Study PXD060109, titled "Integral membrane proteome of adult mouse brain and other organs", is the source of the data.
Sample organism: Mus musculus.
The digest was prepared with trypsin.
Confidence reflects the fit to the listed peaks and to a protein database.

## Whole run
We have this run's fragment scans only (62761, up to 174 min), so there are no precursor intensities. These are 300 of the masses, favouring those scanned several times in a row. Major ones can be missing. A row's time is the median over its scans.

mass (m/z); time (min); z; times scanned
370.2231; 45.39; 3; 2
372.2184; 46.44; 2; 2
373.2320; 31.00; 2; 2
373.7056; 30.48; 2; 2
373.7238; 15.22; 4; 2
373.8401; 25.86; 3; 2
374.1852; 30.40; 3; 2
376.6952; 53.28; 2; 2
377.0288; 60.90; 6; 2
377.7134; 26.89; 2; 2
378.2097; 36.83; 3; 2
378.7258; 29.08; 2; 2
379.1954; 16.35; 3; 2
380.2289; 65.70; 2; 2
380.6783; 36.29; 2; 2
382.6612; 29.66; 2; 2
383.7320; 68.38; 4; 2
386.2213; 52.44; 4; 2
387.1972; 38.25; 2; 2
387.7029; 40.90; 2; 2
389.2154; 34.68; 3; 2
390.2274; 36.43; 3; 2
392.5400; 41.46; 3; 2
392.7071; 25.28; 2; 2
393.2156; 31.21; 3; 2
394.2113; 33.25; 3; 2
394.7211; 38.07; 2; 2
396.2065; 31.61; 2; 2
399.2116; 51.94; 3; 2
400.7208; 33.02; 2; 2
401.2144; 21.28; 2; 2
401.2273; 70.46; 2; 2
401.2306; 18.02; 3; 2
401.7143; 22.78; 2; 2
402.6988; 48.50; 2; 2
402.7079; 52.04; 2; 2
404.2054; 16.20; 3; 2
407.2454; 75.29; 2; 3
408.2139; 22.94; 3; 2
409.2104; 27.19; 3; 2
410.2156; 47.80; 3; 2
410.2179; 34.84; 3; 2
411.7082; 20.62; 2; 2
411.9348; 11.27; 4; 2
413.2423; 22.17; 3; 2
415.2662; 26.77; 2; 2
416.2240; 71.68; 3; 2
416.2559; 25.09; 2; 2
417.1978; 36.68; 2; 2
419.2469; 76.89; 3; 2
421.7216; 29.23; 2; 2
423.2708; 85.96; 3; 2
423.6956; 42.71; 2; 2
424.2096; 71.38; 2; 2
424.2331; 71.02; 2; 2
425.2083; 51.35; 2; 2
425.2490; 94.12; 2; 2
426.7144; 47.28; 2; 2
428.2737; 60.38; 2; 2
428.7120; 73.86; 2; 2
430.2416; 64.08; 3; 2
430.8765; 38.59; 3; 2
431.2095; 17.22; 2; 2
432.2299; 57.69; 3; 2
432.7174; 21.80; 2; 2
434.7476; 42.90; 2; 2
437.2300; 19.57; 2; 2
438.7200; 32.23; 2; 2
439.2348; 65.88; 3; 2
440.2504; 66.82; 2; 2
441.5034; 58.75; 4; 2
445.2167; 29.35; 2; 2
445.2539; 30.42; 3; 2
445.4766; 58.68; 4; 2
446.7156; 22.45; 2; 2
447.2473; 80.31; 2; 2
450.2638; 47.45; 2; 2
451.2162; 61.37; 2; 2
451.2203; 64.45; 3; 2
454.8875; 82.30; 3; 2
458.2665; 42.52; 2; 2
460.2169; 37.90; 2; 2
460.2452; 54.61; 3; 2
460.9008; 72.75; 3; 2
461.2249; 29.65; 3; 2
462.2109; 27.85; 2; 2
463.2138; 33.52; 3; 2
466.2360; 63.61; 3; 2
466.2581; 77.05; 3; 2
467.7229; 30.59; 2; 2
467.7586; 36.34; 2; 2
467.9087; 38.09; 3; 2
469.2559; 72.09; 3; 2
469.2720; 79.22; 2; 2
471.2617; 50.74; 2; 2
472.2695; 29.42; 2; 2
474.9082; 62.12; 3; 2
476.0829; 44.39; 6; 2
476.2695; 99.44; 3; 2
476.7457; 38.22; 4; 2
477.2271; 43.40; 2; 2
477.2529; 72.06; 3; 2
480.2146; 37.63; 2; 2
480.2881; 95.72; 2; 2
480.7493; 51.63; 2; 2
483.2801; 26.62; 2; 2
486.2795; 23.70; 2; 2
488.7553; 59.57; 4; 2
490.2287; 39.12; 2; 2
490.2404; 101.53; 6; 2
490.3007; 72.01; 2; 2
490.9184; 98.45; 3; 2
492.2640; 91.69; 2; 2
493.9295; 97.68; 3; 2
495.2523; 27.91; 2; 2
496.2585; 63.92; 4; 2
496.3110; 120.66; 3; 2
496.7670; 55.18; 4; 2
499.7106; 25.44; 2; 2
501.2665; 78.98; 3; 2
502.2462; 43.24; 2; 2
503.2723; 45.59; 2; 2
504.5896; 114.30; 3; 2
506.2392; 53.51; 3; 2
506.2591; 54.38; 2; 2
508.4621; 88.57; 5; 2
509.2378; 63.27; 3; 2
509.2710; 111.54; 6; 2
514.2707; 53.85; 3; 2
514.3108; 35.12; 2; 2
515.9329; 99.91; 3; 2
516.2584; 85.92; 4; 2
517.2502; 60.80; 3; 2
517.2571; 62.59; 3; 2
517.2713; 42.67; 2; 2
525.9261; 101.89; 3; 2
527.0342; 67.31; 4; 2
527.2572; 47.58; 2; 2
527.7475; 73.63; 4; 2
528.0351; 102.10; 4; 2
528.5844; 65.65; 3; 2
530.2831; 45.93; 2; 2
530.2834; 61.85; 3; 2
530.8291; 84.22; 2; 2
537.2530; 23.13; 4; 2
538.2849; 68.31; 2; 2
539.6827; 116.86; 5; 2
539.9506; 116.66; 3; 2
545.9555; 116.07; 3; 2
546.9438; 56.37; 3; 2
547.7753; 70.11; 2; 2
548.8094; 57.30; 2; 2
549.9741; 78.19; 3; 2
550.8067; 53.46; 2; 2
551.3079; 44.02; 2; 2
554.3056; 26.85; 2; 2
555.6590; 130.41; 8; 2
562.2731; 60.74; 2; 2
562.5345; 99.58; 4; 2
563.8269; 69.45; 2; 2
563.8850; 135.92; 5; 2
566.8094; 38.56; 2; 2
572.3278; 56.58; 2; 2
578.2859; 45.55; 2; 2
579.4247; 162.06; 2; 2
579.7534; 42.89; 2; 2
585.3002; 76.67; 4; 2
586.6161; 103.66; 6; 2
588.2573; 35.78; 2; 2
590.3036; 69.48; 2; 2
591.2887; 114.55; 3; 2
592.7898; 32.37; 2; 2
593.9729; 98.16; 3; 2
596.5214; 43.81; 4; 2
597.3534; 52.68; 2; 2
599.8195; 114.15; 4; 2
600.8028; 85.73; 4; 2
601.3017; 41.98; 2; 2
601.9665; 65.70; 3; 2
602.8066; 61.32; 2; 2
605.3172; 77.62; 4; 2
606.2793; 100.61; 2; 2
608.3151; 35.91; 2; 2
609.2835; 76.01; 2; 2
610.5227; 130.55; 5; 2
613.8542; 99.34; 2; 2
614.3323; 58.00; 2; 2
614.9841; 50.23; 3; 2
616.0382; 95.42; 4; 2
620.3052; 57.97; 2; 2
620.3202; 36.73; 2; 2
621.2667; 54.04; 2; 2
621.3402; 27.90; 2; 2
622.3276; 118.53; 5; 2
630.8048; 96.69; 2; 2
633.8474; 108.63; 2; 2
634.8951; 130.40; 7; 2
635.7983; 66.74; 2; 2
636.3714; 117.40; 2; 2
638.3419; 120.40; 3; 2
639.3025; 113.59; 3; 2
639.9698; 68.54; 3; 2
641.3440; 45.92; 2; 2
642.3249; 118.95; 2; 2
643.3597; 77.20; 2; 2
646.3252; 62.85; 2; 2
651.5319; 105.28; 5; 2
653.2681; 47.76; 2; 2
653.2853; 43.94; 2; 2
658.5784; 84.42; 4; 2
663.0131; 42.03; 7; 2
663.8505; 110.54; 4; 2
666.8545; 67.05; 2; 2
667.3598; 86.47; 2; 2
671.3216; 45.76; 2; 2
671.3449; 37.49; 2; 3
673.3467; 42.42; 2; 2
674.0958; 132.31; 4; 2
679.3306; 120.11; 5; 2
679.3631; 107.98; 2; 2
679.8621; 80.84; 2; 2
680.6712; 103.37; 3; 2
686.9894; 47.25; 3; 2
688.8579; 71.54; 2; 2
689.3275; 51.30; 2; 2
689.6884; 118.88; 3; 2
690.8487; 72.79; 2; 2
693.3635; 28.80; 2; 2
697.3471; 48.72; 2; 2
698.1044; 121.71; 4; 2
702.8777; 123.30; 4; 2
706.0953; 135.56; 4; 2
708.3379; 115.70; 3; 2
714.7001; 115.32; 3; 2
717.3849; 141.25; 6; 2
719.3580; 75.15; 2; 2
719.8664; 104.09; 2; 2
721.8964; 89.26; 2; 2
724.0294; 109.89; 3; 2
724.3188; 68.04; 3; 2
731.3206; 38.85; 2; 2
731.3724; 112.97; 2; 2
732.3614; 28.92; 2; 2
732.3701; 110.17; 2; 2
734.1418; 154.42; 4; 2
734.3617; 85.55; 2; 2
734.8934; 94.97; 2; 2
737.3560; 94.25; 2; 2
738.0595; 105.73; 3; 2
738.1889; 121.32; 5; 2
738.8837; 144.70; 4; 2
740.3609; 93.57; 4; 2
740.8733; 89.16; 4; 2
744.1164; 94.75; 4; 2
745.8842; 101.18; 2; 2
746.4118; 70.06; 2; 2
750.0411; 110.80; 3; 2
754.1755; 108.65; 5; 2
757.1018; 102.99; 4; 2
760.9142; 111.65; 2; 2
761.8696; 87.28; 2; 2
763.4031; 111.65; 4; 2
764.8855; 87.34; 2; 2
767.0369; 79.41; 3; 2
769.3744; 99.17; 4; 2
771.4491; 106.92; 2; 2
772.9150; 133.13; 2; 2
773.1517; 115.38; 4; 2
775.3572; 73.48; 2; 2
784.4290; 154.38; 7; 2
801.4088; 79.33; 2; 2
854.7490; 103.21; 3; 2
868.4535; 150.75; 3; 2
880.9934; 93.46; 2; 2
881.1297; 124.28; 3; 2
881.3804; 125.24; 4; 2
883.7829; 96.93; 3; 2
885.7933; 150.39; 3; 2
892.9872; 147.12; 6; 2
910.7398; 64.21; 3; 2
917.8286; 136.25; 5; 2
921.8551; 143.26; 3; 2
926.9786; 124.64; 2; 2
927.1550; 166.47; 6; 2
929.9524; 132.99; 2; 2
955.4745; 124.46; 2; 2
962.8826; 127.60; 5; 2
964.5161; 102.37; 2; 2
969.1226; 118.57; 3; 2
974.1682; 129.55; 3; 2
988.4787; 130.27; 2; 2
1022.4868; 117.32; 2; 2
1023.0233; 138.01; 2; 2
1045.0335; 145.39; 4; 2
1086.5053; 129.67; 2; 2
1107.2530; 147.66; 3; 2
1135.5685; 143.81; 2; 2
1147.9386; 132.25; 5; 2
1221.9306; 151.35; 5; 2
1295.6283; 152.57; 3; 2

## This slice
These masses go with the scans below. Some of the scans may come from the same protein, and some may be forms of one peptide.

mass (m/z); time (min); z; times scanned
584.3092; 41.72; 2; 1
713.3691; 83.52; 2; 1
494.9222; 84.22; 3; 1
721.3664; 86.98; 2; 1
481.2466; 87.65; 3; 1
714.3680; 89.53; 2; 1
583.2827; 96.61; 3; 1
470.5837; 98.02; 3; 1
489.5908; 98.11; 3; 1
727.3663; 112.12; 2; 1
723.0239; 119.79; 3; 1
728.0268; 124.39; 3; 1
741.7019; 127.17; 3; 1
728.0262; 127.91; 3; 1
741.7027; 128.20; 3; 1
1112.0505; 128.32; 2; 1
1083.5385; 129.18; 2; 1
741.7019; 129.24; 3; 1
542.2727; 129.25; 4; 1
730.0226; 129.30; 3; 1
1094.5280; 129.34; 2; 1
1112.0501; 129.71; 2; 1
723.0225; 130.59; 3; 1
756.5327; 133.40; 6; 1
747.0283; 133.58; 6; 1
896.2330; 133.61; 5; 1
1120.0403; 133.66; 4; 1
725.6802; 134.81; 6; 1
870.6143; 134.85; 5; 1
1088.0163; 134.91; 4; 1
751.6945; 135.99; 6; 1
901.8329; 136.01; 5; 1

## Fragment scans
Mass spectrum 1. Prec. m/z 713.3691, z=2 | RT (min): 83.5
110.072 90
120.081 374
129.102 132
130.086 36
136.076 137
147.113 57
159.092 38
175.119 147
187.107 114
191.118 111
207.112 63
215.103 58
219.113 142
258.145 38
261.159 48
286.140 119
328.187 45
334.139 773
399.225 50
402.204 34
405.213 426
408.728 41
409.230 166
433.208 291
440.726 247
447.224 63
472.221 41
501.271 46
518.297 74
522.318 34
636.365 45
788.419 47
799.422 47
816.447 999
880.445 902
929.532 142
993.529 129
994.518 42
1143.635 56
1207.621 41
Interpreted peaks:
175.119,y_1
409.230,y_3
522.318,y_4
880.445,y_7
440.726,y_7++
993.529,y_8
1207.621,y_10
219.113,b_2
334.139,b_3
433.208,b_4
816.447,y_7-CH4SO
408.728,y_7-CH4SO++
929.532,y_8-CH4SO
191.118,a_2
405.213,a_4
187.107,int(DV-CO)
215.103,int(DV)
286.140,int(ADV)
328.187,int(DVI)
399.225,int(ADVI)
472.221,int(IPM[Oxidation]N)
110.072,imm(H)
120.081,imm(F)
Best candidate: FADVIPM[Oxidation]NLPHR (confidence 0.99)

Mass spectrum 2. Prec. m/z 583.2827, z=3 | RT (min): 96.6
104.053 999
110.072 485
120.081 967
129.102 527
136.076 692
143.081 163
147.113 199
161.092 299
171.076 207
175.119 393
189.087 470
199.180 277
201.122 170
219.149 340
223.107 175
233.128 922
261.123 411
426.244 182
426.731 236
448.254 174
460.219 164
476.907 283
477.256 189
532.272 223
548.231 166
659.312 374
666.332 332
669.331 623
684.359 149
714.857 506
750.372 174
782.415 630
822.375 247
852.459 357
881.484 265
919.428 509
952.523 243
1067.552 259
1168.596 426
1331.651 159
Interpreted peaks:
175.119,y_1
532.272,y_4
669.331,y_5
782.415,y_6
881.484,y_7
952.523,y_8
1067.552,y_9
1168.596,y_10
1331.651,y_11
666.332,y_11++
714.857,y_12++
476.907,y_12+++
189.087,b_2
171.076,b_2-H2O
161.092,a_2
233.128,int(PY-CO)
261.123,int(PY)
548.231,int(PYTDA)
104.053,imm(M)
110.072,imm(H)
136.076,imm(Y)
Best candidate: TSMPYTDAVIHEVQ[Deamidated]R (confidence 0.95)

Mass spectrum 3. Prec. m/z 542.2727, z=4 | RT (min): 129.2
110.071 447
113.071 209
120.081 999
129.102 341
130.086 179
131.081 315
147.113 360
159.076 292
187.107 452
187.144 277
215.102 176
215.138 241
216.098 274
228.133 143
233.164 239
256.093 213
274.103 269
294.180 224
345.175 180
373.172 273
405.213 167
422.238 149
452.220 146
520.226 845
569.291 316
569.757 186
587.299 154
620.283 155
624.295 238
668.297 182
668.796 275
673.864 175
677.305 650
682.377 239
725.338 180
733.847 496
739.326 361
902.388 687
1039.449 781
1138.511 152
Interpreted peaks:
147.113,y_1
294.180,y_2
422.238,y_3
624.295,y_5
739.326,y_6
902.388,y_7
1039.449,y_8
520.226,y_8++
1138.511,y_9
569.757,y_9++
620.283,y_10++
677.305,y_11++
733.847,y_12++
159.076,b_2
274.103,b_3
373.172,b_4
587.299,b_6
129.102,y_1-H2O
130.086,y_1-NH3
405.213,y_3-NH3
668.297,y_11-H2O++
668.796,y_11-NH3++
725.338,y_12-NH3++
256.093,b_3-H2O
569.291,b_6-H2O
682.377,b_7-H2O
131.081,a_2
345.175,a_4
187.107,int(DV-CO)
187.144,int(IT-CO)
215.102,int(DV)
215.138,int(IT)
216.098,int(NT)
228.133,int(LN)
110.071,imm(H)
120.081,imm(F)
Best candidate: GTDVITLLNTVHYDSDQFK (confidence 0.99)

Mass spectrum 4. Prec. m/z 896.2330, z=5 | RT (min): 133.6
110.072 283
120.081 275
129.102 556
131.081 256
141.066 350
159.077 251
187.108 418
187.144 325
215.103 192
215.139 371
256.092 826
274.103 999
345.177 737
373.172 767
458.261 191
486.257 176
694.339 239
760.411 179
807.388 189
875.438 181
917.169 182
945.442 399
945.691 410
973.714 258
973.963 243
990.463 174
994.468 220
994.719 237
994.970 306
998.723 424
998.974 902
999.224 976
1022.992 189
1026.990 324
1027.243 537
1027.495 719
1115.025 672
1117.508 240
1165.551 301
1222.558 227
Compared with scan 3, this peptide measures about 2311.07 Da heavier. Shared peaks include scan 3's b_2, b_3 and b_4.
Interpreted peaks:
760.411,y_6
875.438,y_7
990.463,y_8
694.339,y_11++
807.388,y_13++
1115.025,y_18++
1165.551,y_19++
1117.508,y_27+++
159.077,b_2
274.103,b_3
373.172,b_4
486.257,b_5
129.102,y_1-H2O
141.066,b_2-H2O
256.092,b_3-H2O
131.081,a_2
345.177,a_4
458.261,a_5
187.108,int(DV-CO)
187.144,int(IT-CO)
215.103,int(DV)
215.139,int(IT)
110.072,imm(H)
120.081,imm(F)
Best candidate: GTDVITLLNTVHYDSDQFKTPQEFNPEHFLDDNHSFKK (confidence 0.90)

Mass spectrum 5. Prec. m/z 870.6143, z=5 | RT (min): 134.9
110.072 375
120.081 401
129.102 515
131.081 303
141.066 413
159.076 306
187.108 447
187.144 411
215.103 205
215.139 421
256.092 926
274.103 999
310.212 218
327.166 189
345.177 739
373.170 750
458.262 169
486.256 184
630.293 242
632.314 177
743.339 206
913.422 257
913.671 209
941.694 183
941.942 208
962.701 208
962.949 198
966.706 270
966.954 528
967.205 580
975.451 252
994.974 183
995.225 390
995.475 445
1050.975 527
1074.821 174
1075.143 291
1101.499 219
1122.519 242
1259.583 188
Against scan 4, the neutral mass is about 128.09 Da lighter. The peaks in common include scan 4's b_2, b_3, b_4 and b_5. Shifted by that mass, divided by the ion's charge: scan 4's y_6 to 632.314 (y_5 here), y_11++ to 630.293 (y_10++ here), y_13++ to 743.339 (y_12++ here), y_18++ to 1050.975 (y_17++ here), y_19++ to 1101.499 (y_18++ here).
Interpreted peaks:
632.314,y_5
975.451,y_8
1122.519,y_9
1259.583,y_10
630.293,y_10++
743.339,y_12++
1050.975,y_17++
1101.499,y_18++
1074.821,y_26+++
159.076,b_2
274.103,b_3
373.170,b_4
486.256,b_5
129.102,y_1-H2O
141.066,b_2-H2O
256.092,b_3-H2O
131.081,a_2
345.177,a_4
458.262,a_5
187.108,int(DV-CO)
187.144,int(IT-CO)
215.103,int(DV)
215.139,int(IT)
327.166,int(TPQ)
110.072,imm(H)
120.081,imm(F)
Best candidate: GTDVITLLNTVHYDSDQFKTPQEFNPEHFLDDNHSFK (confidence 0.90)

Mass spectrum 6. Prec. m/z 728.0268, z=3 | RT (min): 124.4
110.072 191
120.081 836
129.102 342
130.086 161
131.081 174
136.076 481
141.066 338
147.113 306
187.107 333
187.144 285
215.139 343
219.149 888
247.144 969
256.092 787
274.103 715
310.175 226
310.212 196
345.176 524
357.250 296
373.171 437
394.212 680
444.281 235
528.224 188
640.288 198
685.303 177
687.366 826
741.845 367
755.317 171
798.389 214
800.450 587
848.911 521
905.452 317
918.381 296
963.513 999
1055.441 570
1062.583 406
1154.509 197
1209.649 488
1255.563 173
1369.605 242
Interpreted peaks: -
Best candidate: no peptide assigned

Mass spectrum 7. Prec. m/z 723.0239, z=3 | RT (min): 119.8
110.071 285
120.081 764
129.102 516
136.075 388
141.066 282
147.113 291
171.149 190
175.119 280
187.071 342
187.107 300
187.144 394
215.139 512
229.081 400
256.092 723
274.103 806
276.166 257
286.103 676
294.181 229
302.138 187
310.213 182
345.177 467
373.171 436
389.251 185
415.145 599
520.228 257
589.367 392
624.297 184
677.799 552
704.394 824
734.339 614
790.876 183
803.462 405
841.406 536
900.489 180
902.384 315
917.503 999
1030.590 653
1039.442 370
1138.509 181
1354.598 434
Against scan 3, the neutral mass is about 0.99 Da heavier. Shared peaks include scan 3's b_4, y_1, y_2, y_5, y_7, y_8, y_8++ and y_9. Shifted by that mass, divided by the ion's charge: scan 3's y_11++ to 677.799, y_12++ to 734.339.
Interpreted peaks:
147.113,y_1
294.181,y_2
624.297,y_5
902.384,y_7
1039.442,y_8
520.228,y_8++
1138.509,y_9
1354.598,y_11
677.799,y_11++
734.339,y_12++
790.876,y_13++
841.406,y_14++
274.103,b_3
373.171,b_4
129.102,y_1-H2O
141.066,b_2-H2O
256.092,b_3-H2O
345.177,a_4
187.144,int(IT-CO)
215.139,int(IT)
110.071,imm(H)
120.081,imm(F)
136.075,imm(Y)
Best candidate: GTDVITLLN[Deamidated]TVHYDSDQFK (confidence 0.95)

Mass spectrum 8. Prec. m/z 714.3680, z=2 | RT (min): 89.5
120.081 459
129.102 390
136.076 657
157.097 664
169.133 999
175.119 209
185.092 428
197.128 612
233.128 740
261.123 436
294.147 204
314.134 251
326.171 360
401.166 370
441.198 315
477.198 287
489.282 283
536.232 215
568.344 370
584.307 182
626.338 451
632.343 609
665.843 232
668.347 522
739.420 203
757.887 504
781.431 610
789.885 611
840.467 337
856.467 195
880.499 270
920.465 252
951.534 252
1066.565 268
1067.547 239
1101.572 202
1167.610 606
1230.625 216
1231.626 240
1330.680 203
Interpreted peaks:
175.119,y_1
668.347,y_5
781.431,y_6
880.499,y_7
951.534,y_8
1066.565,y_9
1167.610,y_10
584.307,y_10++
1330.680,y_11
665.843,y_11++
261.123,b_2
477.198,b_4
233.128,a_2
136.076,imm(Y)
Best candidate: PYTDAVIHEVQR (confidence 0.99)

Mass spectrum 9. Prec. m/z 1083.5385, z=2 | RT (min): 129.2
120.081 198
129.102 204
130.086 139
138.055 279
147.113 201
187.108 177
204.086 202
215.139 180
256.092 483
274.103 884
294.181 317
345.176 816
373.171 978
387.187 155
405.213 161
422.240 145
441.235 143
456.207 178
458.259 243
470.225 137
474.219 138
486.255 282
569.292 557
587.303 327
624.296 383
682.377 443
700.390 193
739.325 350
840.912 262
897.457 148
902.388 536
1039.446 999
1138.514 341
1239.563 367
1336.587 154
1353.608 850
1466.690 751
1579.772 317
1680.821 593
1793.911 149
The same neutral mass as scan 3, at another charge and at about the same time. Recurring here: that scan's y_1, y_2, y_3, y_5, y_6, y_7, y_8 and y_9.
Interpreted peaks:
147.113,y_1
294.181,y_2
422.240,y_3
624.296,y_5
739.325,y_6
902.388,y_7
1039.446,y_8
1138.514,y_9
1239.563,y_10
1353.608,y_11
1466.690,y_12
1579.772,y_13
1680.821,y_14
840.912,y_14++
1793.911,y_15
897.457,y_15++
274.103,b_3
373.171,b_4
486.255,b_5
587.303,b_6
700.390,b_7
129.102,y_1-H2O
130.086,y_1-NH3
405.213,y_3-NH3
1336.587,y_11-NH3
256.092,b_3-H2O
569.292,b_6-H2O
682.377,b_7-H2O
345.176,a_4
458.259,a_5
215.139,int(IT)
120.081,imm(F)
Best candidate: GTDVITLLNTVHYDSDQFK (confidence 0.99)

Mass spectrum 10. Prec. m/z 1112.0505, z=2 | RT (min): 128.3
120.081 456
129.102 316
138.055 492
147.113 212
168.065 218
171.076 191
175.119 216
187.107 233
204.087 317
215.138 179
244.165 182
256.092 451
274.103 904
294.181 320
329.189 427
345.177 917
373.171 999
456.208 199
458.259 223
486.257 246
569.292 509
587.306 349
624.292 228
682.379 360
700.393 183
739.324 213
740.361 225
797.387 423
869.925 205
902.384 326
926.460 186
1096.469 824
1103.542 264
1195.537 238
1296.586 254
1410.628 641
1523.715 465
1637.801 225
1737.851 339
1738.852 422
Compared with scan 9, the neutral mass is about 57.02 Da heavier. The peaks in common include that scan's b_4, b_5, b_6, b_7, y_1, y_2, y_6 and y_7. Shifted by that mass: that scan's y_8 to 1096.469, y_9 to 1195.537, y_10 to 1296.586, y_11 to 1410.628, y_12 to 1523.715.
Interpreted peaks:
147.113,y_1
294.181,y_2
739.324,y_6
902.384,y_7
1096.469,y_8
1195.537,y_9
1296.586,y_10
1410.628,y_11
1523.715,y_12
1737.851,y_14
274.103,b_3
373.171,b_4
486.257,b_5
587.306,b_6
700.393,b_7
129.102,y_1-H2O
256.092,b_3-H2O
569.292,b_6-H2O
682.379,b_7-H2O
345.177,a_4
458.259,a_5
1103.542,precursor-NH3++
215.138,int(IT)
120.081,imm(F)
1738.852,y_14 isotope
Best candidate: GTDVITLLNTVH[Carbamidomethyl]YDSDQFK (confidence 0.75)

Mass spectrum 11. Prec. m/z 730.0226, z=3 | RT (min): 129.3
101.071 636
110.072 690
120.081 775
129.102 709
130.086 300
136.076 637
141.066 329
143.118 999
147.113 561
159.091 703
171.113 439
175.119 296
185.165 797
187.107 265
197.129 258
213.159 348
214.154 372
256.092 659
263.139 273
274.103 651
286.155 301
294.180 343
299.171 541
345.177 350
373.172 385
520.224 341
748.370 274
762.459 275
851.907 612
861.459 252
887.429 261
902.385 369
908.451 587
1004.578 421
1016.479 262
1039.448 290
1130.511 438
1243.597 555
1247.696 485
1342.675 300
Interpreted peaks: -
Best candidate: no reliable match

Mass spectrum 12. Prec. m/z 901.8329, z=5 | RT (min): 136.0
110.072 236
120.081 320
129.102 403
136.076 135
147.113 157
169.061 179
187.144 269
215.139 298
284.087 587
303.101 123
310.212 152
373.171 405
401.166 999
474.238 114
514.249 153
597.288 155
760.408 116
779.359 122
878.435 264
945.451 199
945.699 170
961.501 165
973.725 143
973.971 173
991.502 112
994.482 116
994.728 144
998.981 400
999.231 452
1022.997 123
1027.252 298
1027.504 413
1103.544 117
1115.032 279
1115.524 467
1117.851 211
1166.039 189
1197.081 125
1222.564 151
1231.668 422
Interpreted peaks:
147.113,y_1
760.408,y_6
1103.544,y_9
1115.032,y_18++
401.166,b_4
514.249,b_5
129.102,y_1-H2O
169.061,b_2-H2O
284.087,b_3-H2O
597.288,b_6-H2O
373.171,a_4
110.072,imm(H)
120.081,imm(F)
136.076,imm(Y)
Best candidate: [Formyl]-GTDVITLLNTVHYDSDQFKTPQEFNPEHFLDDNHSFKK (confidence 0.25); alternatively GT[Formyl]DVITLLNTVHYDSDQFKTPQEFNPEHFLDDNHSFKK (confidence 0.05)
Same sequence; the site is what is uncertain.

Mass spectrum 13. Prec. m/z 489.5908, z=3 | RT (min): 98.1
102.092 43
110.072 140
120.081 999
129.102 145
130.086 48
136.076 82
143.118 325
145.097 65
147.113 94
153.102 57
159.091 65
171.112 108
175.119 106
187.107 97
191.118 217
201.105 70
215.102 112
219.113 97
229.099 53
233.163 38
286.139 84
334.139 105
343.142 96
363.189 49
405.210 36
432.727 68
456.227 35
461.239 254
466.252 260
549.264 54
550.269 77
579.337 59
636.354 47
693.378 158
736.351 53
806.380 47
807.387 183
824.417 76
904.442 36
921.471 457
Against scan 1, the neutral mass is about 41.03 Da heavier. Recurring here: scan 1's b_2, b_3 and y_1. Shifted by that mass, divided by the ion's charge: scan 1's y_7 to 921.471, y_7++ to 461.239.
Interpreted peaks:
175.119,y_1
466.252,y_3
579.337,y_4
693.378,y_5
824.417,y_6
921.471,y_7
461.239,y_7++
219.113,b_2
334.139,b_3
807.387,y_6-NH3
904.442,y_7-NH3
201.105,b_2-H2O
191.118,a_2
187.107,int(DV-CO)
215.102,int(DV)
229.099,int(PM)
286.139,int(ADV)
343.142,int(PMN)
456.227,int(IPMN)
110.072,imm(H)
120.081,imm(F)
Best candidate: FADVIPMNLPH[Carbamidomethyl]R (confidence 0.75)

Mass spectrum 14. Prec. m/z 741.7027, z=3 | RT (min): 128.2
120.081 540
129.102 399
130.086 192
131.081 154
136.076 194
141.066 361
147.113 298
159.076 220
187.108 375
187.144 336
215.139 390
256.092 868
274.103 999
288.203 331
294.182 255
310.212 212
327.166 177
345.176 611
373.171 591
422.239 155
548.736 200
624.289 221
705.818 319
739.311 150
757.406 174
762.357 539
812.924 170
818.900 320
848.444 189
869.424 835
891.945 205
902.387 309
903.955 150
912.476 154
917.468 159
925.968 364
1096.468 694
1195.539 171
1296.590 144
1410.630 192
Compared with scan 9, this peptide measures about 57.02 Da heavier. Recurring here: scan 9's b_3, b_4, y_1, y_2, y_3 and y_7. Moved by the same mass, divided by the ion's charge: that scan's y_8 to 1096.468, y_9 to 1195.539, y_10 to 1296.590, y_11 to 1410.630, y_14++ to 869.424.
Interpreted peaks:
147.113,y_1
294.182,y_2
422.239,y_3
902.387,y_7
1096.468,y_8
548.736,y_8++
1195.539,y_9
1296.590,y_10
1410.630,y_11
705.818,y_11++
762.357,y_12++
818.900,y_13++
869.424,y_14++
925.968,y_15++
159.076,b_2
274.103,b_3
373.171,b_4
129.102,y_1-H2O
130.086,y_1-NH3
141.066,b_2-H2O
256.092,b_3-H2O
131.081,a_2
345.176,a_4
187.144,int(IT-CO)
215.139,int(IT)
120.081,imm(F)
136.076,imm(Y)
Best candidate: GTDVITLLNTVH[Carbamidomethyl]YDSDQFK (confidence 0.90)

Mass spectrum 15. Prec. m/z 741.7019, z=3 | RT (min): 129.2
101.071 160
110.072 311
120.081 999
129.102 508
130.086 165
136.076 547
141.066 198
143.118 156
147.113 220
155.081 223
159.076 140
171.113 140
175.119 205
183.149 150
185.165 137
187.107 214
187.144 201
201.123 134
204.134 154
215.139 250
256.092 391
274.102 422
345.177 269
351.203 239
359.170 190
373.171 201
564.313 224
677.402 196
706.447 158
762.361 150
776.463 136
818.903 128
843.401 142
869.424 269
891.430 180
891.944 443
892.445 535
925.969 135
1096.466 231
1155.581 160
Interpreted peaks:
147.113,y_1
1096.466,y_8
762.361,y_12++
818.903,y_13++
869.424,y_14++
925.969,y_15++
159.076,b_2
274.102,b_3
373.171,b_4
129.102,y_1-H2O
130.086,y_1-NH3
141.066,b_2-H2O
256.092,b_3-H2O
345.177,a_4
187.144,int(IT-CO)
201.123,int(TV)
215.139,int(IT)
101.071,imm(Q)
110.072,imm(H)
120.081,imm(F)
136.076,imm(Y)
Best candidate: GTDVITLLNTVH[Carbamidomethyl]YDSDQFK (confidence 0.20); alternatively GTDVITLLNTVHYDSDQFK[Carbamidomethyl] (confidence 0.10)
Same sequence; the site is what is uncertain.

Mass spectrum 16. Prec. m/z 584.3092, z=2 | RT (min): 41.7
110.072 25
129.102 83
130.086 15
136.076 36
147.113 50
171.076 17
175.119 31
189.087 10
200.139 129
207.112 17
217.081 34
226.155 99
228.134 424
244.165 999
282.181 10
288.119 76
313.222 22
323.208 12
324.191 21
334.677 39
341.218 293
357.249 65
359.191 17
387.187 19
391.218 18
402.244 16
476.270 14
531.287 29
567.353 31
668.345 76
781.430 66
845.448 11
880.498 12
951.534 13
Against scan 8, this peptide measures about 260.12 Da lighter. The peaks in common include that scan's y_1, y_5, y_6, y_7 and y_8. Shifted by that mass: scan 8's b_4 to 217.081 (b_2 here).
Interpreted peaks:
175.119,y_1
402.244,y_3
531.287,y_4
668.345,y_5
334.677,y_5++
781.430,y_6
391.218,y_6++
880.498,y_7
951.534,y_8
476.270,y_8++
217.081,b_2
288.119,b_3
387.187,b_4
189.087,a_2
359.191,a_4
110.072,imm(H)
Best candidate: TDAVIHEVQR (confidence 0.99)

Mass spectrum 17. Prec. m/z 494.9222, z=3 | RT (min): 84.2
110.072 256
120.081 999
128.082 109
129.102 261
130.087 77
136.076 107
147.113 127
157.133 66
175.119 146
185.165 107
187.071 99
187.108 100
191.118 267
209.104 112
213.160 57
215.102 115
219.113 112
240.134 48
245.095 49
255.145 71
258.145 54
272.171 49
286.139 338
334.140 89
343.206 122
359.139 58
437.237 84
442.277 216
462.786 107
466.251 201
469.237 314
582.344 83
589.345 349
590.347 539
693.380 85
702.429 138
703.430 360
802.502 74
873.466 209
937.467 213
Relative to scan 1, the neutral mass is about 57.02 Da heavier. Recurring here: scan 1's b_2, b_3 and y_1. Shifted by that mass, divided by the ion's charge: that scan's y_3 to 466.251, y_7 to 937.467, y_7++ to 469.237.
Interpreted peaks:
175.119,y_1
466.251,y_3
693.380,y_5
937.467,y_7
469.237,y_7++
219.113,b_2
334.140,b_3
873.466,y_7-CH4SO
437.237,y_7-CH4SO++
191.118,a_2
286.139,int(ADV)
359.139,int(PM[Oxidation]N)
110.072,imm(H)
120.081,imm(F)
Best candidate: FADVIPM[Oxidation]NLPH[Carbamidomethyl]R (confidence 0.65); alternatively FADVIP[Oxidation]MNLPH[Carbamidomethyl]R (confidence 0.10)
Same sequence; the site is what is uncertain.

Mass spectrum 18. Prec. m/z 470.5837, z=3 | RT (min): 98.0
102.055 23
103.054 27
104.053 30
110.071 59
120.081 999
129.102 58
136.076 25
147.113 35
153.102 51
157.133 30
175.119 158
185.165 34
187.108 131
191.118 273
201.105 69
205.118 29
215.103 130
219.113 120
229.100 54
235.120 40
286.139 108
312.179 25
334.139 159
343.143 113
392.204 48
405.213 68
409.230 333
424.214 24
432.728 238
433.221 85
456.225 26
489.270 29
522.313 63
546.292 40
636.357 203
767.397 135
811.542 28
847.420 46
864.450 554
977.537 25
Against scan 1, this peptide measures about 15.99 Da lighter. Shared peaks include scan 1's b_2, b_3, y_1, y_3 and y_4. Moved by the same mass, divided by the ion's charge: scan 1's y_7 to 864.450, y_7++ to 432.728, y_8 to 977.537.
Interpreted peaks:
175.119,y_1
312.179,y_2
409.230,y_3
205.118,y_3++
522.313,y_4
636.357,y_5
767.397,y_6
864.450,y_7
432.728,y_7++
977.537,y_8
489.270,y_8++
219.113,b_2
334.139,b_3
546.292,b_5
392.204,y_3-NH3
847.420,y_7-NH3
424.214,y_7-NH3++
201.105,b_2-H2O
191.118,a_2
187.108,int(DV-CO)
215.103,int(DV)
229.100,int(PM)
235.120,int(PH)
286.139,int(ADV)
343.143,int(PMN)
456.225,int(IPMN)
104.053,imm(M)
110.071,imm(H)
120.081,imm(F)
Best candidate: FADVIPMNLPHR (confidence 0.99)

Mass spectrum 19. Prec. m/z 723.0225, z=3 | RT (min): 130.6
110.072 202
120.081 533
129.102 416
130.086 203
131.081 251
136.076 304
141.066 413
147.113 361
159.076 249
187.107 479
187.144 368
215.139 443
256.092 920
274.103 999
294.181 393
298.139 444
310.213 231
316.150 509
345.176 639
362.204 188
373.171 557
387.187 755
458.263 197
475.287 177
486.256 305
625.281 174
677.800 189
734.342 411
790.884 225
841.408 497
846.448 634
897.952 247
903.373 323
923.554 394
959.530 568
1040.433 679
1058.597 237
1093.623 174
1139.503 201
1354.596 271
Same precursor as scan 7, but 11 min later. A modification may sit on another residue here, which would move the fragments between the two sites. Shared peaks include scan 7's b_4, y_1, y_2, y_11, y_11++, y_12++, y_13++ and y_14++.
Interpreted peaks:
147.113,y_1
294.181,y_2
625.281,y_5
903.373,y_7
1040.433,y_8
1139.503,y_9
1354.596,y_11
677.800,y_11++
734.342,y_12++
790.884,y_13++
841.408,y_14++
897.952,y_15++
159.076,b_2
274.103,b_3
373.171,b_4
486.256,b_5
129.102,y_1-H2O
130.086,y_1-NH3
141.066,b_2-H2O
256.092,b_3-H2O
131.081,a_2
345.176,a_4
458.263,a_5
187.144,int(IT-CO)
215.139,int(IT)
298.139,int(TDV-H2O)
316.150,int(TDV)
110.072,imm(H)
120.081,imm(F)
136.076,imm(Y)
Best candidate: GTDVITLLNTVHYDSDQ[Deamidated]FK (confidence 0.95)

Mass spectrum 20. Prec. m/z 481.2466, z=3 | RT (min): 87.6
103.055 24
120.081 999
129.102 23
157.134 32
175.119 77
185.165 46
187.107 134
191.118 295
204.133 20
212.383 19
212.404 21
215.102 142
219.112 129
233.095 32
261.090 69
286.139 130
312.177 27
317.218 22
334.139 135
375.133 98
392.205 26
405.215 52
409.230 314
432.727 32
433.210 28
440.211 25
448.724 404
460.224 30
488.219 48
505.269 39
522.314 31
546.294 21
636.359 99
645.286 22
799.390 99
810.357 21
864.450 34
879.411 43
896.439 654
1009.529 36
Against scan 18, the neutral mass is about 31.99 Da heavier. The peaks in common include scan 18's b_2, b_3, b_5, y_1, y_2, y_3, y_4 and y_5. Moved by the same mass, divided by the ion's charge: that scan's y_6 to 799.390, y_7 to 896.439, y_7++ to 448.724, y_8 to 1009.529, y_8++ to 505.269.
Interpreted peaks:
175.119,y_1
312.177,y_2
409.230,y_3
522.314,y_4
636.359,y_5
799.390,y_6
896.439,y_7
448.724,y_7++
1009.529,y_8
505.269,y_8++
219.112,b_2
334.139,b_3
433.210,b_4
546.294,b_5
392.205,y_3-NH3
879.411,y_7-NH3
440.211,y_7-NH3++
191.118,a_2
405.215,a_4
187.107,int(DV-CO)
215.102,int(DV)
233.095,int(PM[Dioxidation]-CO)
261.090,int(PM[Dioxidation])
286.139,int(ADV)
375.133,int(PM[Dioxidation]N)
488.219,int(IPM[Dioxidation]N)
120.081,imm(F)
Best candidate: FADVIPM[Dioxidation]NLPHR (confidence 0.90)

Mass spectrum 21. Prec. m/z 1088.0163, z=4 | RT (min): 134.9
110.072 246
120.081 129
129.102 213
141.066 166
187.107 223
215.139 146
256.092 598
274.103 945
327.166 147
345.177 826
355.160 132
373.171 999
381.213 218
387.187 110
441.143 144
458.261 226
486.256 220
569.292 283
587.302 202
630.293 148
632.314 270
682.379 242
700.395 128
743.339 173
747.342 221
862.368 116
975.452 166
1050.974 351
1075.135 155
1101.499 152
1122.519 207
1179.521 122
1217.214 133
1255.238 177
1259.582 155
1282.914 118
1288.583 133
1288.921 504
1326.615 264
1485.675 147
Same neutral mass as scan 5, at another charge and at about the same time. The peaks in common include scan 5's y_5, y_8, y_9, y_10, y_10++, y_12++, y_17++ and y_18++.
Interpreted peaks:
381.213,y_3
632.314,y_5
747.342,y_6
862.368,y_7
975.452,y_8
1122.519,y_9
1259.582,y_10
630.293,y_10++
1485.675,y_12
743.339,y_12++
1050.974,y_17++
1101.499,y_18++
1179.521,y_29+++
1217.214,y_30+++
274.103,b_3
373.171,b_4
486.256,b_5
587.302,b_6
129.102,y_1-H2O
141.066,b_2-H2O
256.092,b_3-H2O
355.160,b_4-H2O
569.292,b_6-H2O
682.379,b_7-H2O
345.177,a_4
458.261,a_5
215.139,int(IT)
327.166,int(TPQ)
110.072,imm(H)
120.081,imm(F)
Best candidate: GTDVITLLNTVHYDSDQFKTPQEFNPEHFLDDNHSFK (confidence 0.90)

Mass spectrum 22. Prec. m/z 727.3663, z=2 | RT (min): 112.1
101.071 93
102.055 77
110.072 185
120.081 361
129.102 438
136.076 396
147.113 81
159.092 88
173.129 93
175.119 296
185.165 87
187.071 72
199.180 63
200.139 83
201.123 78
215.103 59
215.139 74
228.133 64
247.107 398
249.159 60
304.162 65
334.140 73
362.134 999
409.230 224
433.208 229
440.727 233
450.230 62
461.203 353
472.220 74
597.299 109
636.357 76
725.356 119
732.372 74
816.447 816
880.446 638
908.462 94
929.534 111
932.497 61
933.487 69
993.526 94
Against scan 1, this peptide measures about 27.99 Da heavier. Shared peaks include that scan's y_1, y_3, y_7, y_7++ and y_8. Moved by the same mass: that scan's b_2 to 247.107, b_3 to 362.134, b_4 to 461.203.
Interpreted peaks:
175.119,y_1
409.230,y_3
636.357,y_5
880.446,y_7
440.727,y_7++
993.526,y_8
247.107,b_2
362.134,b_3
461.203,b_4
816.447,y_7-CH4SO
929.534,y_8-CH4SO
334.140,a_3
433.208,a_4
187.071,int(AD)
200.139,int(NL-CO)
215.103,int(DV)
228.133,int(NL)
472.220,int(IPM[Oxidation]N)
110.072,imm(H)
120.081,imm(F)
Best candidate: [Formyl]-FADVIPM[Oxidation]NLPHR (confidence 0.75); alternatively [Formyl]-FADVIP[Oxidation]MNLPHR (confidence 0.10)
Same sequence; the site is what is uncertain.

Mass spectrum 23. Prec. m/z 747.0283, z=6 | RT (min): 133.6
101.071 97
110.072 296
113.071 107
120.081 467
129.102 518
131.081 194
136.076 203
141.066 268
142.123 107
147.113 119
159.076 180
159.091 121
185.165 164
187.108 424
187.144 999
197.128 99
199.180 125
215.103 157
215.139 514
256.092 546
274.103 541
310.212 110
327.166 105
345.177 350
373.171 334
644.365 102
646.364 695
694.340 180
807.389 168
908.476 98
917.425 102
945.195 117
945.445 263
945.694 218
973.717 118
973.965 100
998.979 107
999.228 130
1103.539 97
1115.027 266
The same neutral mass as scan 4, in a different charge state and at about the same time. Recurring here: scan 4's b_2, b_3, b_4, y_11++, y_13++ and y_18++.
Interpreted peaks:
147.113,y_1
646.364,y_5
1103.539,y_9
694.340,y_11++
807.389,y_13++
1115.027,y_18++
159.076,b_2
274.103,b_3
373.171,b_4
129.102,y_1-H2O
141.066,b_2-H2O
256.092,b_3-H2O
131.081,a_2
345.177,a_4
187.108,int(DV-CO)
187.144,int(IT-CO)
197.128,int(IT-H2O)
215.103,int(DV)
215.139,int(IT)
327.166,int(TPQ)
101.071,imm(Q)
110.072,imm(H)
120.081,imm(F)
136.076,imm(Y)
Best candidate: GTDVITLLNTVHYDSDQFKTPQEFNPEHFLDDNHSFKK (confidence 0.60)

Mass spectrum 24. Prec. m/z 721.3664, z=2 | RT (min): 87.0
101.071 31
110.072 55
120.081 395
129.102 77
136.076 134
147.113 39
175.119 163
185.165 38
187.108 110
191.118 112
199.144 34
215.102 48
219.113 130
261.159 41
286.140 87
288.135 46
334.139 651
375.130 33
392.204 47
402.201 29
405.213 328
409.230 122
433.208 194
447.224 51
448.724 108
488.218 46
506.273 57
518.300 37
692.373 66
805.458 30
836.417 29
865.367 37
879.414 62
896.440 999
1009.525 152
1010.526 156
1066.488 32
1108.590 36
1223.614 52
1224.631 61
The same neutral mass as scan 20, at another charge. Recurring here: that scan's b_2, b_3, b_4, y_1, y_3, y_7, y_7++ and y_8.
Interpreted peaks:
175.119,y_1
409.230,y_3
896.440,y_7
448.724,y_7++
1009.525,y_8
1108.590,y_9
1223.614,y_10
219.113,b_2
334.139,b_3
433.208,b_4
392.204,y_3-NH3
879.414,y_7-NH3
191.118,a_2
405.213,a_4
187.108,int(DV-CO)
215.102,int(DV)
286.140,int(ADV)
375.130,int(PM[Dioxidation]N)
488.218,int(IPM[Dioxidation]N)
110.072,imm(H)
120.081,imm(F)
1010.526,y_8 isotope
Best candidate: FADVIPM[Dioxidation]NLPHR (confidence 0.85)

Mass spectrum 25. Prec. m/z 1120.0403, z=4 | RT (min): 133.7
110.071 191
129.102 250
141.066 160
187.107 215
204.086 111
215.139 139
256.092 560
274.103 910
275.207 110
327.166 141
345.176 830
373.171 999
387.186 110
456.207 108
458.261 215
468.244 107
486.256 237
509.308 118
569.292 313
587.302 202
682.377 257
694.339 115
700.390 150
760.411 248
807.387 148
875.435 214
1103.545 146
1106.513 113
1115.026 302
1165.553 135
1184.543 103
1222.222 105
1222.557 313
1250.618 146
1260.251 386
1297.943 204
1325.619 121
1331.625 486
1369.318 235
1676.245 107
The same neutral mass as scan 4, in a different charge state and at about the same time. The peaks in common include that scan's b_4, b_5, y_6, y_7, y_11++, y_13++, y_18++ and y_19++.
Interpreted peaks:
275.207,y_2
509.308,y_4
760.411,y_6
875.435,y_7
1103.545,y_9
1250.618,y_10
694.339,y_11++
807.387,y_13++
1115.026,y_18++
1165.553,y_19++
1222.222,y_30+++
274.103,b_3
373.171,b_4
486.256,b_5
587.302,b_6
700.390,b_7
129.102,y_1-H2O
1106.513,y_18-NH3++
141.066,b_2-H2O
256.092,b_3-H2O
468.244,b_5-H2O
569.292,b_6-H2O
682.377,b_7-H2O
345.176,a_4
458.261,a_5
215.139,int(IT)
327.166,int(TPQ)
456.207,int(TPQE)
110.071,imm(H)
1222.557,y_30+++ isotope
Best candidate: GTDVITLLNTVHYDSDQFKTPQEFNPEHFLDDNHSFKK (confidence 0.90)

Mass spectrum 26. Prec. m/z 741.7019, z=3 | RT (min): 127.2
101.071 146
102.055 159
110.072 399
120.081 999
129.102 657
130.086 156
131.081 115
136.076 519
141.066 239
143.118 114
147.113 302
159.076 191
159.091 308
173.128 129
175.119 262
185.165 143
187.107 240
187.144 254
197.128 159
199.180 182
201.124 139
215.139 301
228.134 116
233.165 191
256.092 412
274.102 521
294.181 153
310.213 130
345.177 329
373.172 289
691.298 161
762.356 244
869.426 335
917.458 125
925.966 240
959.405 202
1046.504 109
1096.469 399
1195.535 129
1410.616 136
Interpreted peaks:
147.113,y_1
294.181,y_2
959.405,y_7
1096.469,y_8
1195.535,y_9
1410.616,y_11
762.356,y_12++
869.426,y_14++
925.966,y_15++
159.076,b_2
274.102,b_3
373.172,b_4
129.102,y_1-H2O
130.086,y_1-NH3
917.458,y_15-NH3++
141.066,b_2-H2O
256.092,b_3-H2O
131.081,a_2
345.177,a_4
173.128,int(TV-CO)
187.144,int(IT-CO)
197.128,int(IT-H2O)
201.124,int(TV)
215.139,int(IT)
228.134,int(LN)
101.071,imm(Q)
110.072,imm(H)
120.081,imm(F)
136.076,imm(Y)
Best candidate: GTDVITLLNTVHYDSD[Carbamidomethyl]QFK (confidence 0.35); alternatively GTDVITLLNTVHYD[Carbamidomethyl]SDQFK (confidence 0.35)
Same sequence; the site is what is uncertain.

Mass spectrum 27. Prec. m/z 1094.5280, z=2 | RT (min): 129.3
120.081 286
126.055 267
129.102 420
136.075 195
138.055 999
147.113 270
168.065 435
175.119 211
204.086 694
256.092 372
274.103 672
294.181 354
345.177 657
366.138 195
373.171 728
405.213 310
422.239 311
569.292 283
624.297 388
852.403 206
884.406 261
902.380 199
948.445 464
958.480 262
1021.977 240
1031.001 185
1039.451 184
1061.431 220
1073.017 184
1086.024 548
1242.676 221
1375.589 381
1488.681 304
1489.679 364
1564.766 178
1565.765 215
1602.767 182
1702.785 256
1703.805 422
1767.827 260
Against scan 9, this peptide measures about 21.98 Da heavier. The peaks in common include scan 9's b_3, b_4, y_1, y_2, y_3 and y_5. Moved by the same mass: scan 9's y_8 to 1061.431, y_11 to 1375.589, y_12 to 1488.681.
Interpreted peaks:
147.113,y_1
294.181,y_2
422.239,y_3
624.297,y_5
1061.431,y_8
1375.589,y_11
1488.681,y_12
274.103,b_3
373.171,b_4
1564.766,b_14
129.102,y_1-H2O
405.213,y_3-NH3
256.092,b_3-H2O
569.292,b_6-H2O
345.177,a_4
1086.024,precursor-NH3++
120.081,imm(F)
136.075,imm(Y)
1489.679,y_12 isotope
1565.765,b_14 isotope
Best candidate: GTDVITLLNTVHYDSDQFK with a sodium ion in place of a proton (+21.982 Da) (unlocalised) (confidence 0.90)

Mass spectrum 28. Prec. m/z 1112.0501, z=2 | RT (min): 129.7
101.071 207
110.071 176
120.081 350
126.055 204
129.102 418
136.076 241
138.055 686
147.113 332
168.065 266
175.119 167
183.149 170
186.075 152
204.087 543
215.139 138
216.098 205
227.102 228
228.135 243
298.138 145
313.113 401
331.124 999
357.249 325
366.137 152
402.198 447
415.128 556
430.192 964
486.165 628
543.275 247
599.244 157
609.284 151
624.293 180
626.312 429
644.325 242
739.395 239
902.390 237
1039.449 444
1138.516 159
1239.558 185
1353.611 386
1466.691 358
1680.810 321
Against scan 9, this peptide measures about 57.02 Da heavier. The peaks in common include that scan's y_5, y_7, y_8, y_9, y_10, y_11, y_12 and y_14. Shifted by that mass: that scan's b_3 to 331.124, b_4 to 430.192, b_5 to 543.275, b_6 to 644.325.
Interpreted peaks:
147.113,y_1
624.293,y_5
902.390,y_7
1039.449,y_8
1138.516,y_9
1239.558,y_10
1353.611,y_11
1466.691,y_12
1680.810,y_14
216.098,b_2
331.124,b_3
430.192,b_4
543.275,b_5
644.325,b_6
129.102,y_1-H2O
313.113,b_3-H2O
626.312,b_6-H2O
739.395,b_7-H2O
402.198,a_4
215.139,int(IT)
228.135,int(LN)
101.071,imm(Q)
110.071,imm(H)
120.081,imm(F)
136.076,imm(Y)
Best candidate: [Carbamidomethyl]-GTDVITLLNTVHYDSDQFK (confidence 0.65)

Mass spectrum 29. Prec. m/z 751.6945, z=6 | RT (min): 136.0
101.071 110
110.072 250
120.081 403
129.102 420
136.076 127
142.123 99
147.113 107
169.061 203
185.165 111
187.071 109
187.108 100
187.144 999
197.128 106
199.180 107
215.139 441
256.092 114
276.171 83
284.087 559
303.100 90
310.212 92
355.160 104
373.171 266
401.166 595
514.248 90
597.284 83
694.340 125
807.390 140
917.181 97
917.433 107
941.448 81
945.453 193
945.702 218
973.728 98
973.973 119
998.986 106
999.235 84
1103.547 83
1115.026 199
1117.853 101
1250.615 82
Interpreted peaks:
147.113,y_1
1103.547,y_9
1250.615,y_10
694.340,y_11++
807.390,y_13++
1115.026,y_18++
187.071,b_2
401.166,b_4
514.248,b_5
129.102,y_1-H2O
169.061,b_2-H2O
284.087,b_3-H2O
597.284,b_6-H2O
373.171,a_4
187.144,int(IT-CO)
197.128,int(IT-H2O)
215.139,int(IT)
276.171,int(FK)
355.160,int(PQE)
101.071,imm(Q)
110.072,imm(H)
120.081,imm(F)
136.076,imm(Y)
Best candidate: [Formyl]-GTDVITLLNTVHYDSDQFKTPQEFNPEHFLDDNHSFKK (confidence 0.30)

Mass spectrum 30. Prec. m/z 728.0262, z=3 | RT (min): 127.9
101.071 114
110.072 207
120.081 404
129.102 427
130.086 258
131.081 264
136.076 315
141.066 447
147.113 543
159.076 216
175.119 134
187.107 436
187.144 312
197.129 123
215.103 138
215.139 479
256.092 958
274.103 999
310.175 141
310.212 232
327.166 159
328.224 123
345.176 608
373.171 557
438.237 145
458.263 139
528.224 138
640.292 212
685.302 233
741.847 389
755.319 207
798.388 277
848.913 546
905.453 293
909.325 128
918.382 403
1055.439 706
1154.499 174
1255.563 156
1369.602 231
Interpreted peaks: -
Best candidate: no confident match

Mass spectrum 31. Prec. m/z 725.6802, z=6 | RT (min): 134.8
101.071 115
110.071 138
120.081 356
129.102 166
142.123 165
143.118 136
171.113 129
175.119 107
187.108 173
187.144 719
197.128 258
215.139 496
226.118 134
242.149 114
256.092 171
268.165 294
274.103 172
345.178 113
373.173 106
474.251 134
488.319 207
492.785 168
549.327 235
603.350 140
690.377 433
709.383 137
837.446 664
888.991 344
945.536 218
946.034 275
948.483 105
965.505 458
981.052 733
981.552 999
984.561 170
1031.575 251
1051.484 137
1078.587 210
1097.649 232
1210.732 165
Interpreted peaks:
274.103,b_3
373.173,b_4
129.102,y_1-H2O
256.092,b_3-H2O
345.178,a_4
101.071,imm(Q)
110.071,imm(H)
120.081,imm(F)
Best candidate: GTDVITLLNTVHYDSDQFKTPQEFNPEHFLDDNHSFK (confidence 0.60)

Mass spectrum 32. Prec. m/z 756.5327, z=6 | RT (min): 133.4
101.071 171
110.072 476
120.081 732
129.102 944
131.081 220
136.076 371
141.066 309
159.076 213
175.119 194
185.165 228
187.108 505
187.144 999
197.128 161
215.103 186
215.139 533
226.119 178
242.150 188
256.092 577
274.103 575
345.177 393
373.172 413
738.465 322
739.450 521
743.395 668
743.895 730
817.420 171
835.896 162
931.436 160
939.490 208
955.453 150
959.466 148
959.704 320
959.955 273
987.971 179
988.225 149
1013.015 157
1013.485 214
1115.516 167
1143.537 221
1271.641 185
Interpreted peaks:
817.420,y_6
835.896,y_13++
1143.537,y_18++
159.076,b_2
274.103,b_3
373.172,b_4
955.453,b_25+++
129.102,y_1-H2O
141.066,b_2-H2O
256.092,b_3-H2O
131.081,a_2
345.177,a_4
101.071,imm(Q)
110.072,imm(H)
120.081,imm(F)
136.076,imm(Y)
Best candidate: GTDVITLLNTVHYDSDQFKTPQEFNPEHFLDDNH[Carbamidomethyl]SFKK (confidence 0.20); alternatively GTDVITLLNTVHYDSDQFKTPQEFNPEHFLDDNHSFK[Carbamidomethyl]K (confidence 0.10)
Same sequence; the site is what is uncertain.

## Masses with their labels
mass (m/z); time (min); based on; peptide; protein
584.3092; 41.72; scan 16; TDAVIHEVQR; Cyp2f2
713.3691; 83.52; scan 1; FADVIPM[Oxidation]NLPHR; Cyp2f2
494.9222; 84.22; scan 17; FADVIPM[Oxidation]NLPH[Carbamidomethyl]R (uncertain); Cyp2f2, if the peptide is right
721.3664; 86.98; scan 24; FADVIPM[Dioxidation]NLPHR; Cyp2f2
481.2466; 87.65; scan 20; FADVIPM[Dioxidation]NLPHR; Cyp2f2
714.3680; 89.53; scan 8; PYTDAVIHEVQR; Cyp2f2
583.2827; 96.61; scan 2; TSMPYTDAVIHEVQ[Deamidated]R; Cyp2f2
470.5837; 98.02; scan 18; FADVIPMNLPHR; Cyp2f2
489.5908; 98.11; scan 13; FADVIPMNLPH[Carbamidomethyl]R (uncertain); Cyp2f2, if the peptide is right
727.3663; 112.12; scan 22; [Formyl]-FADVIPM[Oxidation]NLPHR (site uncertain); Cyp2f2
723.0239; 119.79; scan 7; GTDVITLLN[Deamidated]TVHYDSDQFK; Cyp2f2
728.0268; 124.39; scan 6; not assigned; -
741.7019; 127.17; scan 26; GTDVITLLNTVHYDSD[Carbamidomethyl]QFK (only a guess); Cyp2f2, if the peptide is right
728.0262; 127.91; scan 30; not assigned; -
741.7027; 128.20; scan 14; GTDVITLLNTVH[Carbamidomethyl]YDSDQFK; Cyp2f2
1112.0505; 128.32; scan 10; GTDVITLLNTVH[Carbamidomethyl]YDSDQFK (uncertain); Cyp2f2, if the peptide is right
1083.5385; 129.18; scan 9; GTDVITLLNTVHYDSDQFK; Cyp2f2
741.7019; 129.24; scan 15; GTDVITLLNTVH[Carbamidomethyl]YDSDQFK (only a guess); Cyp2f2, if the peptide is right
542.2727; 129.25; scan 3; GTDVITLLNTVHYDSDQFK; Cyp2f2
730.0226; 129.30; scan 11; not assigned; -
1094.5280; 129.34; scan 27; GTDVITLLNTVHYDSDQFK plus a sodium ion in place of a proton (+21.982 Da), site not determined; Cyp2f2
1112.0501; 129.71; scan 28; [Carbamidomethyl]-GTDVITLLNTVHYDSDQFK (uncertain); Cyp2f2, if the peptide is right
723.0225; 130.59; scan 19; GTDVITLLNTVHYDSDQ[Deamidated]FK; Cyp2f2
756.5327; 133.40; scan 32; GTDVITLLNTVHYDSDQFKTPQEFNPEHFLDDNH[Carbamidomethyl]SFKK (only a guess); Cyp2f2, if the peptide is right
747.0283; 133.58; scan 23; GTDVITLLNTVHYDSDQFKTPQEFNPEHFLDDNHSFKK (uncertain); Cyp2f2, if the peptide is right
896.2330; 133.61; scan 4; GTDVITLLNTVHYDSDQFKTPQEFNPEHFLDDNHSFKK; Cyp2f2
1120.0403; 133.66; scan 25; GTDVITLLNTVHYDSDQFKTPQEFNPEHFLDDNHSFKK; Cyp2f2
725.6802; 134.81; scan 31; GTDVITLLNTVHYDSDQFKTPQEFNPEHFLDDNHSFK (uncertain); Cyp2f2, if the peptide is right
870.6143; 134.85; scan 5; GTDVITLLNTVHYDSDQFKTPQEFNPEHFLDDNHSFK; Cyp2f2
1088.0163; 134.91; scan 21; GTDVITLLNTVHYDSDQFKTPQEFNPEHFLDDNHSFK; Cyp2f2
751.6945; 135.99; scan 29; [Formyl]-GTDVITLLNTVHYDSDQFKTPQEFNPEHFLDDNHSFKK (only a guess); Cyp2f2, if the peptide is right
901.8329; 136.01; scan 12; [Formyl]-GTDVITLLNTVHYDSDQFKTPQEFNPEHFLDDNHSFKK (only a guess); Cyp2f2, if the peptide is right

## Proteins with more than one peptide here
- Scans 1, 2, 3, 4, 5, 7, 8, 9, 14, 16, 18, 19, 20, 21, 22, 24, 25 and 27: 7 peptides of Cytochrome P450 2F2 (Cyp2f2, P33267). These scans cover residues 344-370 and 385-422 of its 491 residues. Scans 10, 12, 13, 15, 17, 23, 26, 28, 29, 31 and 32 may belong here too.